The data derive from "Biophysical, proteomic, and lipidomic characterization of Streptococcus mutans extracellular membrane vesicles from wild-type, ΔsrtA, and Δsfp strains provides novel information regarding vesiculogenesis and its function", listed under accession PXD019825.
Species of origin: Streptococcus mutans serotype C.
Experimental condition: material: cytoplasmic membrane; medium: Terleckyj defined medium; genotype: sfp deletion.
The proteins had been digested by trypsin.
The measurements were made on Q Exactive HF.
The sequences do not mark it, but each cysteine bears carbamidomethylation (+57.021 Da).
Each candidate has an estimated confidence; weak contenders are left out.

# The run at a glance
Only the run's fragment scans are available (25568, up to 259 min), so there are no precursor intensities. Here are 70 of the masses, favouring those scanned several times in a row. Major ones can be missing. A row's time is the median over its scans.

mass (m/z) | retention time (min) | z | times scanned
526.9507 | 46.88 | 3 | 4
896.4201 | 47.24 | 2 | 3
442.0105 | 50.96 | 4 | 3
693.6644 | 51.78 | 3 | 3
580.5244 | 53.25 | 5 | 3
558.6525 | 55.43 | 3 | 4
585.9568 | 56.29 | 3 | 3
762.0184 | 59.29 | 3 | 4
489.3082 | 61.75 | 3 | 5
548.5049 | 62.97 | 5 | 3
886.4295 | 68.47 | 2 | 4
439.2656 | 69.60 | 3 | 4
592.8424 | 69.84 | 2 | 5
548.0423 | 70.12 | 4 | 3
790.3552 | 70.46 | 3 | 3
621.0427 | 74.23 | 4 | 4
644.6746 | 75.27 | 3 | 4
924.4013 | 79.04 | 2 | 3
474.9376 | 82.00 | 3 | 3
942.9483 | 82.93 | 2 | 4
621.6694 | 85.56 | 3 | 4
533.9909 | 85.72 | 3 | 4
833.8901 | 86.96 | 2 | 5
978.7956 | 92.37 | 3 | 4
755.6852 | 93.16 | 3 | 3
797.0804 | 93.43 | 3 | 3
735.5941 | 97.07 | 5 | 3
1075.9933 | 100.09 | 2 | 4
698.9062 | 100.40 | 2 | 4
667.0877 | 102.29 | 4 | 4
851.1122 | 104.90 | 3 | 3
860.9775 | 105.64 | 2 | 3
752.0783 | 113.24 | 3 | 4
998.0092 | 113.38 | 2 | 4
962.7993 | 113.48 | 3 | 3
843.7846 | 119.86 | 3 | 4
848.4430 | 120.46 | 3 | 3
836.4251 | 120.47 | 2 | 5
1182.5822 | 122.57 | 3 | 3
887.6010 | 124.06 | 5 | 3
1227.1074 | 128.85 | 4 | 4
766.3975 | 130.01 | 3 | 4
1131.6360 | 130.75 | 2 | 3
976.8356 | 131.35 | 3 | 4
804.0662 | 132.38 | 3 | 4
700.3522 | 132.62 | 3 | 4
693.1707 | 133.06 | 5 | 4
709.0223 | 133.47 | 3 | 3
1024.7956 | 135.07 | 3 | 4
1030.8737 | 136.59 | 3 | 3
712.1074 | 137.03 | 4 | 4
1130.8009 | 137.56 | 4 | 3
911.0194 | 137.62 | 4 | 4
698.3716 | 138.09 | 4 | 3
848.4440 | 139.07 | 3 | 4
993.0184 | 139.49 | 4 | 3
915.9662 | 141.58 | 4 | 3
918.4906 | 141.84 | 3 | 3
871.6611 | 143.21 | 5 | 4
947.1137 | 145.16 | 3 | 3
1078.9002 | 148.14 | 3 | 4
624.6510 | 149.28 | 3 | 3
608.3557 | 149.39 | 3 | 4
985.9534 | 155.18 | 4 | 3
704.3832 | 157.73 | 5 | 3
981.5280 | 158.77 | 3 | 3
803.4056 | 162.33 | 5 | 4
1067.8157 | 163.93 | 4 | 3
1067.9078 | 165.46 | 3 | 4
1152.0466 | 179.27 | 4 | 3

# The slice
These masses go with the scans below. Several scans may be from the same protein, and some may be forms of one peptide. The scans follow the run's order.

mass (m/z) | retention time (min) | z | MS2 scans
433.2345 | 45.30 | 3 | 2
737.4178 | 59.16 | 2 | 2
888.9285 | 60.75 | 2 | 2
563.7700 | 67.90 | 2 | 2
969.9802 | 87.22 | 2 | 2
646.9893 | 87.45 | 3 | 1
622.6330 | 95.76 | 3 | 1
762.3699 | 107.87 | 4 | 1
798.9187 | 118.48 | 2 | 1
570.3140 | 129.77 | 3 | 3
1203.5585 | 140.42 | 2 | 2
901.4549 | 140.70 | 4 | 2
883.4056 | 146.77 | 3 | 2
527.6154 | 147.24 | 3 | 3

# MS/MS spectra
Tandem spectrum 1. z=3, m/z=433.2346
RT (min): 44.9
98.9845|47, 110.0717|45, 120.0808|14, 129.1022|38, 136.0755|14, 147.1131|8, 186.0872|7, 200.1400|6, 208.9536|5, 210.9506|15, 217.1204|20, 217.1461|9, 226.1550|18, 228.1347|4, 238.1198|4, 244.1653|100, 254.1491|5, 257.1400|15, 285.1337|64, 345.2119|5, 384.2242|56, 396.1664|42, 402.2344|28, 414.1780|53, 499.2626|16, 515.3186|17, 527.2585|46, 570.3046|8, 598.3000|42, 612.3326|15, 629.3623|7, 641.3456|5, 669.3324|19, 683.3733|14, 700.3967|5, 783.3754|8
Ions assigned:
m/z 147.1131: y1
m/z 244.1653: y2
m/z 345.2119: y3
m/z 402.2344: y4
m/z 515.3186: y5
m/z 629.3623: y6
m/z 700.3967: y7
m/z 285.1337: b2
m/z 414.1780: b3
m/z 527.2585: b4
m/z 598.3000: b5
m/z 669.3324: b6
m/z 783.3754: b7
m/z 129.1022: y1-18
m/z 226.1550: y2-18
m/z 384.2242: y4-18
m/z 612.3326: y6-17
m/z 683.3733: y7-17
m/z 396.1664: b3-18
m/z 257.1400: a2
m/z 499.2626: a4
m/z 570.3046: a5
m/z 186.0872: int(AN)
m/z 200.1400: int(NI-28)
m/z 228.1347: int(NI)
m/z 110.0717: H immonium
m/z 120.0808: F immonium
Best hit: HFELAANIGTPK (99%)
Source protein: Phosphoenolpyruvate-protein phosphotransferase (ptsI, P45595)

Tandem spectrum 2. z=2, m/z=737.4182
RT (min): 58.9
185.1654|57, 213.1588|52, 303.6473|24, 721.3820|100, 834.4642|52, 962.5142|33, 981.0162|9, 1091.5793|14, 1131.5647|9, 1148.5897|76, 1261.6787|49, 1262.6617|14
Ions assigned: -
Best hit: unassigned

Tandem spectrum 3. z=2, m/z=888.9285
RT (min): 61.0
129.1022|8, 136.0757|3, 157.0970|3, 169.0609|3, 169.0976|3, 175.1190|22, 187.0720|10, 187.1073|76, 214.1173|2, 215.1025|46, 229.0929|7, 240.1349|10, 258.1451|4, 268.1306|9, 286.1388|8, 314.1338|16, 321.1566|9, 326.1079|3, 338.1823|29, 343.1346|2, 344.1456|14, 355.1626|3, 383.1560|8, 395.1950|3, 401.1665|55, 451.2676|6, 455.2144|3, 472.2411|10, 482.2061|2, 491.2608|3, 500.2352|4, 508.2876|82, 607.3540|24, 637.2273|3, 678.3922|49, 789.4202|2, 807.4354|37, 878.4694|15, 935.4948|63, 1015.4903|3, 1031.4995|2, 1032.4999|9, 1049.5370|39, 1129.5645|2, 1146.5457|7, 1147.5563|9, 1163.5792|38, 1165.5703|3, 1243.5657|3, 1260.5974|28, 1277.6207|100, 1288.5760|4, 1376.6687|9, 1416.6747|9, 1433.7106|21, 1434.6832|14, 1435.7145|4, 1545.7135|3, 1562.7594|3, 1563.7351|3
Ions assigned:
m/z 175.1190: y1
m/z 338.1823: y2
m/z 451.2676: y3
m/z 508.2876: y4
m/z 607.3540: y5
m/z 678.3922: y6
m/z 807.4354: y7
m/z 878.4694: y8
m/z 935.4948: y9
m/z 1049.5370: y10
m/z 1163.5792: y11
m/z 1277.6207: y12
m/z 1433.7106: y14
m/z 1562.7594: y15
m/z 215.1025: b2
m/z 344.1456: b3
m/z 401.1665: b4
m/z 500.2352: b5
m/z 321.1566: y2-17
m/z 491.2608: y4-17
m/z 789.4202: y7-18
m/z 1146.5457: y11-17
m/z 1260.5974: y12-17
m/z 1416.6747: y14-17
m/z 383.1560: b4-18
m/z 187.1073: a2
m/z 472.2411: a5
m/z 129.1022: int(GV-28)
m/z 157.0970: int(GV)
m/z 169.0609: int(EG-18)
m/z 187.0720: int(EG)
m/z 214.1173: int(VN)
m/z 229.0929: int(NN)
m/z 268.1306: int(VEG-18)
m/z 286.1388: int(VEG)
m/z 343.1346: int(NNN)
m/z 136.0757: Y immonium
m/z 1147.5563: y11-17 iso1
Best hit: DVEGVNNNGAEAVGLYR (99%)
Source protein: Phosphoenolpyruvate-protein phosphotransferase (ptsI, P45595)

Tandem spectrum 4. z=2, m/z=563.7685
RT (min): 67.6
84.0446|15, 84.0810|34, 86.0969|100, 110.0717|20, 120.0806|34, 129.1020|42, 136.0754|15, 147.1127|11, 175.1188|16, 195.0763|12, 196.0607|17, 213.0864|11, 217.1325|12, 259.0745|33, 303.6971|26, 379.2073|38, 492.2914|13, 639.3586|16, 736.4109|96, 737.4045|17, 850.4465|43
Ions assigned:
m/z 175.1188: y1
m/z 379.2073: y3
m/z 492.2914: y4
m/z 639.3586: y5
m/z 736.4109: y6
m/z 850.4465: y7
m/z 213.0864: b2-64
m/z 259.0745: b2-18
m/z 84.0446: E-18 immonium
m/z 86.0969: L/I immonium
m/z 120.0806: F immonium
Best hit: EM[Oxidation]NPFLGFR (99%)
Source protein: Phosphoenolpyruvate-protein phosphotransferase (ptsI, P45595)

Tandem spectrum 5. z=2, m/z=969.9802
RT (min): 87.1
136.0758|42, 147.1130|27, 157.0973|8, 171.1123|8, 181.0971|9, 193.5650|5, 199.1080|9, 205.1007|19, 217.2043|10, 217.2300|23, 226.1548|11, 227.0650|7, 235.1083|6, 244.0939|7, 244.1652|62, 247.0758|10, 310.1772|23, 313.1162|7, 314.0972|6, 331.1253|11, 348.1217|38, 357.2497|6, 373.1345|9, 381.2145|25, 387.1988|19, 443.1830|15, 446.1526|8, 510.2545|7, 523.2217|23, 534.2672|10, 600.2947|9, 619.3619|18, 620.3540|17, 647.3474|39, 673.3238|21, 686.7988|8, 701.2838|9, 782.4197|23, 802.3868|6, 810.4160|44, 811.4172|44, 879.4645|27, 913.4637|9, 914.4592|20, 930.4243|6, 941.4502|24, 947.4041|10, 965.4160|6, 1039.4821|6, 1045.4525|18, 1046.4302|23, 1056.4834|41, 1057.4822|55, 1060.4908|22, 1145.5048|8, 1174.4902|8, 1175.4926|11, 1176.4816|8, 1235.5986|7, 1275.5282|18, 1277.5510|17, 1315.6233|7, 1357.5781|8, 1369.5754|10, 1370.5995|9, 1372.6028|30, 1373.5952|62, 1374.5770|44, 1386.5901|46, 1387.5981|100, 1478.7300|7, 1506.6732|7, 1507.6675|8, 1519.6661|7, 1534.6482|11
Ions assigned:
m/z 147.1130: y1
m/z 244.1652: y2
m/z 357.2497: y3
m/z 782.4197: y6
m/z 879.4645: y7
m/z 1478.7300: y13
m/z 348.1217: b3
m/z 947.4041: b9
m/z 1060.4908: b10
m/z 226.1548: y2-18
m/z 205.1007: a2
m/z 523.2217: int(PYFD)
m/z 136.0758: Y immonium
Best hit: TMDIGGDKELPYFDLPK (99%)
Source protein: Phosphoenolpyruvate-protein phosphotransferase (ptsI, P45595)

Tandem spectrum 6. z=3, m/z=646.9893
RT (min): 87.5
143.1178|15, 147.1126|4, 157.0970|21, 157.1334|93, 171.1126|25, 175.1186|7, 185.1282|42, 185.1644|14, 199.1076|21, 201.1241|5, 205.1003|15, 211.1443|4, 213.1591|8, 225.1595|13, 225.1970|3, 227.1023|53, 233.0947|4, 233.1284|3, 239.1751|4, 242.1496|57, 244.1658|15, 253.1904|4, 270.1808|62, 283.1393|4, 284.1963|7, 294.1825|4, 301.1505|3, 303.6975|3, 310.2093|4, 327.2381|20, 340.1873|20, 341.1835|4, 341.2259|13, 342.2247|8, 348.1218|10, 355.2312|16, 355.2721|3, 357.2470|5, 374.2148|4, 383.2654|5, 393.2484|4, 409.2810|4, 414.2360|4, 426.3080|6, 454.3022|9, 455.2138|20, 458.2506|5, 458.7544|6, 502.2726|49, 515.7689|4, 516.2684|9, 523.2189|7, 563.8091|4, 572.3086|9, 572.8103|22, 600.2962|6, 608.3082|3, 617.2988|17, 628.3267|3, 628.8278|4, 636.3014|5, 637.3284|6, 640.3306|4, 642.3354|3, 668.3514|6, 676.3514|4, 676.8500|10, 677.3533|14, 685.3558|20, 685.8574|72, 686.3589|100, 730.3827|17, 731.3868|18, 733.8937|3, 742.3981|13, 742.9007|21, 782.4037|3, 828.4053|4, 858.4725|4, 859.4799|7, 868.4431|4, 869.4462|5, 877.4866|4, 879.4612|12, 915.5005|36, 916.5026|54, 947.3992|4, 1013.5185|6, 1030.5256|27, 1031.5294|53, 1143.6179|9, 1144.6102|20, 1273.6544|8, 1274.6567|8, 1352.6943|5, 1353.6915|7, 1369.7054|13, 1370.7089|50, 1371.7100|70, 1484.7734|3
The same neutral mass as scan 5, in a different charge state and at about the same time. Recurring here: scan 5's b3, b9, y1, y2, y3, y6 and y7.
Ions assigned:
m/z 147.1126: y1
m/z 244.1658: y2
m/z 357.2470: y3
m/z 782.4037: y6
m/z 879.4612: y7
m/z 233.0947: b2
m/z 348.1218: b3
m/z 947.3992: b9
m/z 205.1003: a2
Best hit: TMDIGGDKELPYFDLPK (90%)
Source protein: Phosphoenolpyruvate-protein phosphotransferase (ptsI, P45595)

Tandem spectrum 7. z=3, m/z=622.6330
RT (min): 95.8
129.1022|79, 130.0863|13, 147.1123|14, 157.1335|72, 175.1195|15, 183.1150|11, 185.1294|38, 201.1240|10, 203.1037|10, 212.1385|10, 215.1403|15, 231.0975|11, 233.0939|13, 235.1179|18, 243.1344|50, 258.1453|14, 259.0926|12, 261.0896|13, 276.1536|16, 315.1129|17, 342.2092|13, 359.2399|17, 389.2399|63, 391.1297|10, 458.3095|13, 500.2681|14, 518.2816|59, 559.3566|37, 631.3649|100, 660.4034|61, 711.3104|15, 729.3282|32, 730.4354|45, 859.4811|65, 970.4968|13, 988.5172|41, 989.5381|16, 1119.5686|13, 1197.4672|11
Ions assigned:
m/z 147.1123: y1
m/z 276.1536: y2
m/z 389.2399: y3
m/z 518.2816: y4
m/z 631.3649: y5
m/z 730.4354: y6
m/z 859.4811: y7
m/z 988.5172: y8
m/z 1119.5686: y9
m/z 185.1294: b2
m/z 129.1022: y1-18
m/z 130.0863: y1-17
m/z 258.1453: y2-18
m/z 500.2681: y4-18
m/z 970.4968: y8-18
m/z 729.3282: b7-18
m/z 157.1335: a2
m/z 203.1037: int(TE-28)
m/z 215.1403: int(LT)
m/z 231.0975: int(TE)
m/z 233.0939: int(TM)
m/z 243.1344: int(LE)
m/z 259.0926: int(EE)
m/z 261.0896: int(ME)
m/z 391.1297: int(TEC)
Best hit: ALTECATMEEVLELEK (99%)
Source protein: Phosphoenolpyruvate-protein phosphotransferase (ptsI, P45595)
Likely co-fragmented peptide: SKPHVNIGTIGHVDHGKTTLTAAITTVLAR, 5+, precursor 622.55. Ions: y1 175.1195, y3 359.2399, y4 458.3095, y5 559.3566, y6 660.4034

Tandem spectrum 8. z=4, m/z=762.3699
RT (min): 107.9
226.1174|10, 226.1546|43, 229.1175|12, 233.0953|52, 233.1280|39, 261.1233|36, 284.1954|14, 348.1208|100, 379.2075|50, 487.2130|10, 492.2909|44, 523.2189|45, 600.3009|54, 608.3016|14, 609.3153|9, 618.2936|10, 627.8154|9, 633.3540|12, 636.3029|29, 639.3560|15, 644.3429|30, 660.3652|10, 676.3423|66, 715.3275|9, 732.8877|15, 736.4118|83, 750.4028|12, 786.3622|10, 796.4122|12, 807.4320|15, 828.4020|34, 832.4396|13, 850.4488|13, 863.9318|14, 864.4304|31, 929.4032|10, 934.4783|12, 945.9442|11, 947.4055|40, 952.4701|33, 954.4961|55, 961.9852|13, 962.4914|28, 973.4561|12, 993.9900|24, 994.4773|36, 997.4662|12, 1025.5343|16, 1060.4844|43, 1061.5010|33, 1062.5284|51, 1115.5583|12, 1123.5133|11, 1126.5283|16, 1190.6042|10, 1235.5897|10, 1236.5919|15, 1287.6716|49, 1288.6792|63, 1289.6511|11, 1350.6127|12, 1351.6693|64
Against scan 4, the neutral mass is about 1919.93 Da heavier. Shared peaks include that scan's y3, y4, y5, y6 and y7.
Ions assigned:
m/z 379.2075: y3
m/z 492.2909: y4
m/z 639.3560: y5
m/z 736.4118: y6
m/z 850.4488: y7
m/z 1126.5283: y9
m/z 627.8154: y10^2
m/z 1351.6693: y11
m/z 676.3423: y11^2
m/z 732.8877: y12^2
m/z 863.9318: y14^2
m/z 993.9900: y16^2
m/z 233.0953: b2
m/z 348.1208: b3
m/z 947.4055: b9
m/z 1060.4844: b10
m/z 1062.5284: y9-64
m/z 1287.6716: y11-64
m/z 644.3429: y11-64^2
m/z 961.9852: y16-64^2
m/z 929.4032: b9-18
m/z 226.1546: int(PK)
m/z 229.1175: int(DI)
m/z 233.1280: int(PY-28)
m/z 261.1233: int(PY)
m/z 523.2189: int(PYFD)
m/z 636.3029: int(PYFDL)
m/z 962.4914: y16-64^2 iso1
m/z 1288.6792: y11-64 iso1
Best hit: TMDIGGDKELPYFDLPKEM[Oxidation]NPFLGFR (99%)
Source protein: Phosphoenolpyruvate-protein phosphotransferase (ptsI, P45595)
Likely co-fragmented peptide: NAQDLEYEANLAFFNSQLAK, 3+, precursor 762.70. Ions: y6 660.3652, y7 807.4320, y8 954.4961, y9 1025.5343

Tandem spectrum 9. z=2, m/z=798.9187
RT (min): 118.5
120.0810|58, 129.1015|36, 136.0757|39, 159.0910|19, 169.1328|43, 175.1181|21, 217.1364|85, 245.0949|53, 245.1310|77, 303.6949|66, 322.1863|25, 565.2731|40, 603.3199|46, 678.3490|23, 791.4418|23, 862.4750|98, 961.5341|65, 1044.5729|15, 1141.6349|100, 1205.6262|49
Ions assigned:
m/z 175.1181: y1
m/z 322.1863: y2
m/z 565.2731: y4
m/z 678.3490: y5
m/z 791.4418: y6
m/z 862.4750: y7
m/z 961.5341: y8
m/z 1205.6262: y10
m/z 603.3199: y10^2
m/z 245.1310: b2
m/z 1044.5729: y9-64
m/z 1141.6349: y10-64
m/z 217.1364: a2
m/z 245.0949: int(PM[Oxidation])
m/z 120.0810: F immonium
Best hit: IMFPM[Oxidation]VALLNEFR (99%)
Source protein: Phosphoenolpyruvate-protein phosphotransferase (ptsI, P45595)

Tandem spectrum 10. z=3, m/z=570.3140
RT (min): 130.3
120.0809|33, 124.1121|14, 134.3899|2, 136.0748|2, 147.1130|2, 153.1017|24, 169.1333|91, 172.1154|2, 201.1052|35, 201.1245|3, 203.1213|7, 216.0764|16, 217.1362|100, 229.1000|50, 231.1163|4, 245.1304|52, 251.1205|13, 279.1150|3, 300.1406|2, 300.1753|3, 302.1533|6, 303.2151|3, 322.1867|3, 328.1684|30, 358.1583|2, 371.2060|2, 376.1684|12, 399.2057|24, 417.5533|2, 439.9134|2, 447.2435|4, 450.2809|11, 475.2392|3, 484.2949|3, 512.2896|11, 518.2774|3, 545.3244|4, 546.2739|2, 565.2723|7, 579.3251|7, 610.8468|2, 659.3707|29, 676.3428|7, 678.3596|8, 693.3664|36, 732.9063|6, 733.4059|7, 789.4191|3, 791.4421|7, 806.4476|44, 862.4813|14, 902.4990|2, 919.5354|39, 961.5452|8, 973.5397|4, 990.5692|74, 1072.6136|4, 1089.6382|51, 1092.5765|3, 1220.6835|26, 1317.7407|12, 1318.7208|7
Relative to scan 9, this peptide measures about 112.10 Da heavier. Recurring here: that scan's b2. Shifted by that mass, divided by the ion's charge: scan 9's y10 to 1317.7407 (y11 here), y10^2 to 659.3707 (y11^2 here).
Ions assigned:
m/z 147.1130: y1
m/z 303.2151: y2
m/z 450.2809: y3
m/z 579.3251: y4
m/z 693.3664: y5
m/z 806.4476: y6
m/z 919.5354: y7
m/z 990.5692: y8
m/z 1089.6382: y9
m/z 545.3244: y9^2
m/z 1220.6835: y10
m/z 610.8468: y10^2
m/z 1317.7407: y11
m/z 659.3707: y11^2
m/z 439.9134: y11^3
m/z 732.9063: y12^2
m/z 245.1304: b2
m/z 676.3428: y5-17
m/z 789.4191: y6-17
m/z 902.4990: y7-17
m/z 973.5397: y8-17
m/z 1072.6136: y9-17
m/z 217.1362: a2
m/z 201.1052: int(PM-28)
m/z 203.1213: int(MV-28)
m/z 229.1000: int(PM)
m/z 231.1163: int(MV)
m/z 251.1205: int(MF-28)
m/z 279.1150: int(MF)
m/z 302.1533: int(MVA)
m/z 328.1684: int(PMV)
m/z 376.1684: int(MFP)
m/z 399.2057: int(PMVA)
m/z 475.2392: int(FPMV)
m/z 512.2896: int(PMVAL)
m/z 120.0809: F immonium
m/z 733.4059: y12^2 iso1
Best hit: IMFPMVALLNEFRK (99%)
Source protein: Phosphoenolpyruvate-protein phosphotransferase (ptsI, P45595)

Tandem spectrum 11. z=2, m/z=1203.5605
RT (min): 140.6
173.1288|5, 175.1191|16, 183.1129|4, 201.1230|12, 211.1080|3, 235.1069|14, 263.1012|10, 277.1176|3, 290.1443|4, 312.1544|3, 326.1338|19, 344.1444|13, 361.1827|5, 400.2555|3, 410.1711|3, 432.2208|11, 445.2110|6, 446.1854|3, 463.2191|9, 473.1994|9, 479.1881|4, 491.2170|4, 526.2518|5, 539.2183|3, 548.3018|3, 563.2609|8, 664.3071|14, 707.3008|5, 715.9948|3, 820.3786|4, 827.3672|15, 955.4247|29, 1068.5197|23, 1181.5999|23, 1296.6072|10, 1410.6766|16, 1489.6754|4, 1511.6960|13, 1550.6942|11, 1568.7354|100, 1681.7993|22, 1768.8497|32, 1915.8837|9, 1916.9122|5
Ions assigned:
m/z 175.1191: y1
m/z 290.1443: y2
m/z 361.1827: y3
m/z 432.2208: y4
m/z 563.2609: y5
m/z 664.3071: y6
m/z 827.3672: y7
m/z 955.4247: y8
m/z 1068.5197: y9
m/z 1181.5999: y10
m/z 1296.6072: y11
m/z 1410.6766: y12
m/z 1511.6960: y13
m/z 1568.7354: y14
m/z 1681.7993: y15
m/z 1768.8497: y16
m/z 1915.8837: y17
m/z 344.1444: b3
m/z 491.2170: b4
m/z 211.1080: b2-18
m/z 326.1338: b3-18
m/z 473.1994: b4-18
m/z 707.3008: b6-18
m/z 820.3786: b7-18
m/z 201.1230: a2
m/z 463.2191: a4
m/z 235.1069: int(FS)
m/z 263.1012: int(DF)
m/z 410.1711: int(DFF)
Best hit: EVDFFSIGTNDLIQYTMAADR (90%)
Source protein: Phosphoenolpyruvate-protein phosphotransferase (ptsI, P45595)

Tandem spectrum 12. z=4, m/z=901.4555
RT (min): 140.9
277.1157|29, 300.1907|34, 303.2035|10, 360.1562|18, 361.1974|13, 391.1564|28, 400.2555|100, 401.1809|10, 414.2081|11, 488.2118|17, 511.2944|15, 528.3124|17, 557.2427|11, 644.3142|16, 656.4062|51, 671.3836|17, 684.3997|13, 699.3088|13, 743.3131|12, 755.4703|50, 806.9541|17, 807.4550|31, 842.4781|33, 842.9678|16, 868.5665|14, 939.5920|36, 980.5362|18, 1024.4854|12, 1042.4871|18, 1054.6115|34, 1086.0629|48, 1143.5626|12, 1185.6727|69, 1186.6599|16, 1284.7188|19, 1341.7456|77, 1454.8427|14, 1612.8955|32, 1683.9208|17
Ions assigned: -
Best hit: unidentified

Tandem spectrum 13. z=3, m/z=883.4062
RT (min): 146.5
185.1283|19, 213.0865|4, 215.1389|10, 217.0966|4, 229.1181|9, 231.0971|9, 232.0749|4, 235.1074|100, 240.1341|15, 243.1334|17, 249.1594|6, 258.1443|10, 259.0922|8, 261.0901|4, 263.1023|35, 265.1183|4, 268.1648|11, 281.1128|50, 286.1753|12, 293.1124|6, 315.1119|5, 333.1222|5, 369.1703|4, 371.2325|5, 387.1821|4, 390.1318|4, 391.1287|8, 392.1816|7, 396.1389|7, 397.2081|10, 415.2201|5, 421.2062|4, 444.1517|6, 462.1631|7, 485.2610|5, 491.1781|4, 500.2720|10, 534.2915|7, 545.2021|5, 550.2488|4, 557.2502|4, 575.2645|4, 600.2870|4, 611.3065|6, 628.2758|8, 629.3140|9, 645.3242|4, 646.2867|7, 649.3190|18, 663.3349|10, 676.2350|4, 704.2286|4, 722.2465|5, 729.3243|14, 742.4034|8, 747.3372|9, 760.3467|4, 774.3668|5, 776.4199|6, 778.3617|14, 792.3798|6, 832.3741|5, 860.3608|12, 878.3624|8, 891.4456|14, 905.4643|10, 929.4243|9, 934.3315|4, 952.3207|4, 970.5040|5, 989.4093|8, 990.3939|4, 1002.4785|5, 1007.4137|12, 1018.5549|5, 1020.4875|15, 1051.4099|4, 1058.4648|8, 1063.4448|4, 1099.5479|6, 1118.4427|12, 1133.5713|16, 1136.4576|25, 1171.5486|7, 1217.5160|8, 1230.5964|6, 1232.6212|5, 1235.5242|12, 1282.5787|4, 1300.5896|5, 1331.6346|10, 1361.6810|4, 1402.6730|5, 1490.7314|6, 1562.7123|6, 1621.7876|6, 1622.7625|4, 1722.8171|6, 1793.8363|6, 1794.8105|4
Against scan 7, the neutral mass is about 782.32 Da heavier. Recurring here: that scan's b2. Moved by the same mass: that scan's y1 to 929.4243 (y7 here), y2 to 1058.4648 (y8 here), y3 to 1171.5486 (y9 here), y4 to 1300.5896 (y10 here).
Ions assigned:
m/z 281.1128: y2
m/z 396.1389: y3
m/z 929.4243: y7
m/z 1058.4648: y8
m/z 1171.5486: y9
m/z 1300.5896: y10
m/z 185.1283: b2
m/z 286.1753: b3
m/z 415.2201: b4
m/z 646.2867: b6
m/z 747.3372: b7
m/z 1007.4137: b9
m/z 1136.4576: b10
m/z 1235.5242: b11
m/z 263.1023: y2-18
m/z 1282.5787: y10-18
m/z 268.1648: b3-18
m/z 397.2081: b4-18
m/z 628.2758: b6-18
m/z 729.3243: b7-18
m/z 860.3608: b8-18
m/z 989.4093: b9-18
m/z 1118.4427: b10-18
m/z 1217.5160: b11-18
m/z 315.1119: int(CAT-18)
m/z 333.1222: int(CAT)
m/z 390.1318: int(MEE)
m/z 391.1287: int(TEC)
m/z 392.1816: int(YID)
m/z 421.2062: int(KEY)
m/z 462.1631: int(TECA)
m/z 485.2610: int(LELE)
m/z 491.1781: int(TMEE)
m/z 500.2720: int(ELEK)
m/z 534.2915: int(KEYI)
m/z 550.2488: int(EKEY)
Best hit: ALTECATMEEVLELEKEYIDFD (99%)
Source protein: Phosphoenolpyruvate-protein phosphotransferase (ptsI, P45595)

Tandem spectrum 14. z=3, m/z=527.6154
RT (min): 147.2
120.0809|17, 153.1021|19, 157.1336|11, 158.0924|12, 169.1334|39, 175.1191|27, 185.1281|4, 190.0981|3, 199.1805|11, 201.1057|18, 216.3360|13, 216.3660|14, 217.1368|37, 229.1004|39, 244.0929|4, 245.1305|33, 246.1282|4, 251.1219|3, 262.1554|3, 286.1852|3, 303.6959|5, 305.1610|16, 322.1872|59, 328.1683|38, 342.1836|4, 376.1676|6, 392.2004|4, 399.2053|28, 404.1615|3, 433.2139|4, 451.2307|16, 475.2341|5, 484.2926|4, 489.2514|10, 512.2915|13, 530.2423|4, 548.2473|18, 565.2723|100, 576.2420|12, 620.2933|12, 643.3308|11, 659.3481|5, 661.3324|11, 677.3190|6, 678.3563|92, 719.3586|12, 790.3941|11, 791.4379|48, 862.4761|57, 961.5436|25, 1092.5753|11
Compared with scan 9, the neutral mass is about 16.00 Da lighter. Recurring here: that scan's b2, y1, y2, y4, y5, y6, y7 and y8.
Ions assigned:
m/z 175.1191: y1
m/z 322.1872: y2
m/z 451.2307: y3
m/z 565.2723: y4
m/z 678.3563: y5
m/z 791.4379: y6
m/z 862.4761: y7
m/z 961.5436: y8
m/z 1092.5753: y9
m/z 245.1305: b2
m/z 392.2004: b3
m/z 489.2514: b4
m/z 620.2933: b5
m/z 719.3586: b6
m/z 790.3941: b7
m/z 158.0924: y1-17
m/z 305.1610: y2-17
m/z 433.2139: y3-18
m/z 548.2473: y4-17
m/z 661.3324: y5-17
m/z 217.1368: a2
m/z 157.1336: int(AL-28)
m/z 185.1281: int(AL)
m/z 201.1057: int(PM-28)
m/z 229.1004: int(PM)
m/z 244.0929: int(NE)
m/z 328.1683: int(PMV)
m/z 376.1676: int(MFP)
m/z 399.2053: int(PMVA)
m/z 475.2341: int(FPMV)
m/z 512.2915: int(PMVAL)
m/z 120.0809: F immonium
Best hit: IMFPMVALLNEFR (99%)
Source protein: Phosphoenolpyruvate-protein phosphotransferase (ptsI, P45595)

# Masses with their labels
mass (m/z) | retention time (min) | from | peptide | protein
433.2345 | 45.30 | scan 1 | HFELAANIGTPK | ptsI
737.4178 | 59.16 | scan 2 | not assigned | -
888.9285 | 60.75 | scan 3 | DVEGVNNNGAEAVGLYR | ptsI
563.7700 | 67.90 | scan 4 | EM[Oxidation]NPFLGFR | ptsI
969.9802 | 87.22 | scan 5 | TMDIGGDKELPYFDLPK | ptsI
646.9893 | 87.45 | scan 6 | TMDIGGDKELPYFDLPK | ptsI
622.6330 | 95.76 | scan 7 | ALTECATMEEVLELEK | ptsI
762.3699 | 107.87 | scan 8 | TMDIGGDKELPYFDLPKEM[Oxidation]NPFLGFR | ptsI
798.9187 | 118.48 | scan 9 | IMFPM[Oxidation]VALLNEFR | ptsI
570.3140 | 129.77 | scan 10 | IMFPMVALLNEFRK | ptsI
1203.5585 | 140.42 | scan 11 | EVDFFSIGTNDLIQYTMAADR | ptsI
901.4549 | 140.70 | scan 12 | not assigned | -
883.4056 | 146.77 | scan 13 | ALTECATMEEVLELEKEYIDFD | ptsI
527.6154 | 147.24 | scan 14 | IMFPMVALLNEFR | ptsI

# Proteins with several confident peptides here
- Scans 1, 3, 4, 5, 6, 7, 8, 9, 10, 11, 13 and 14: 10 peptides of Phosphoenolpyruvate-protein phosphotransferase (ptsI, P45595). These scans cover residues 270-298, 335-360, 392-405, 449-469 and 556-577 of its 577 residues.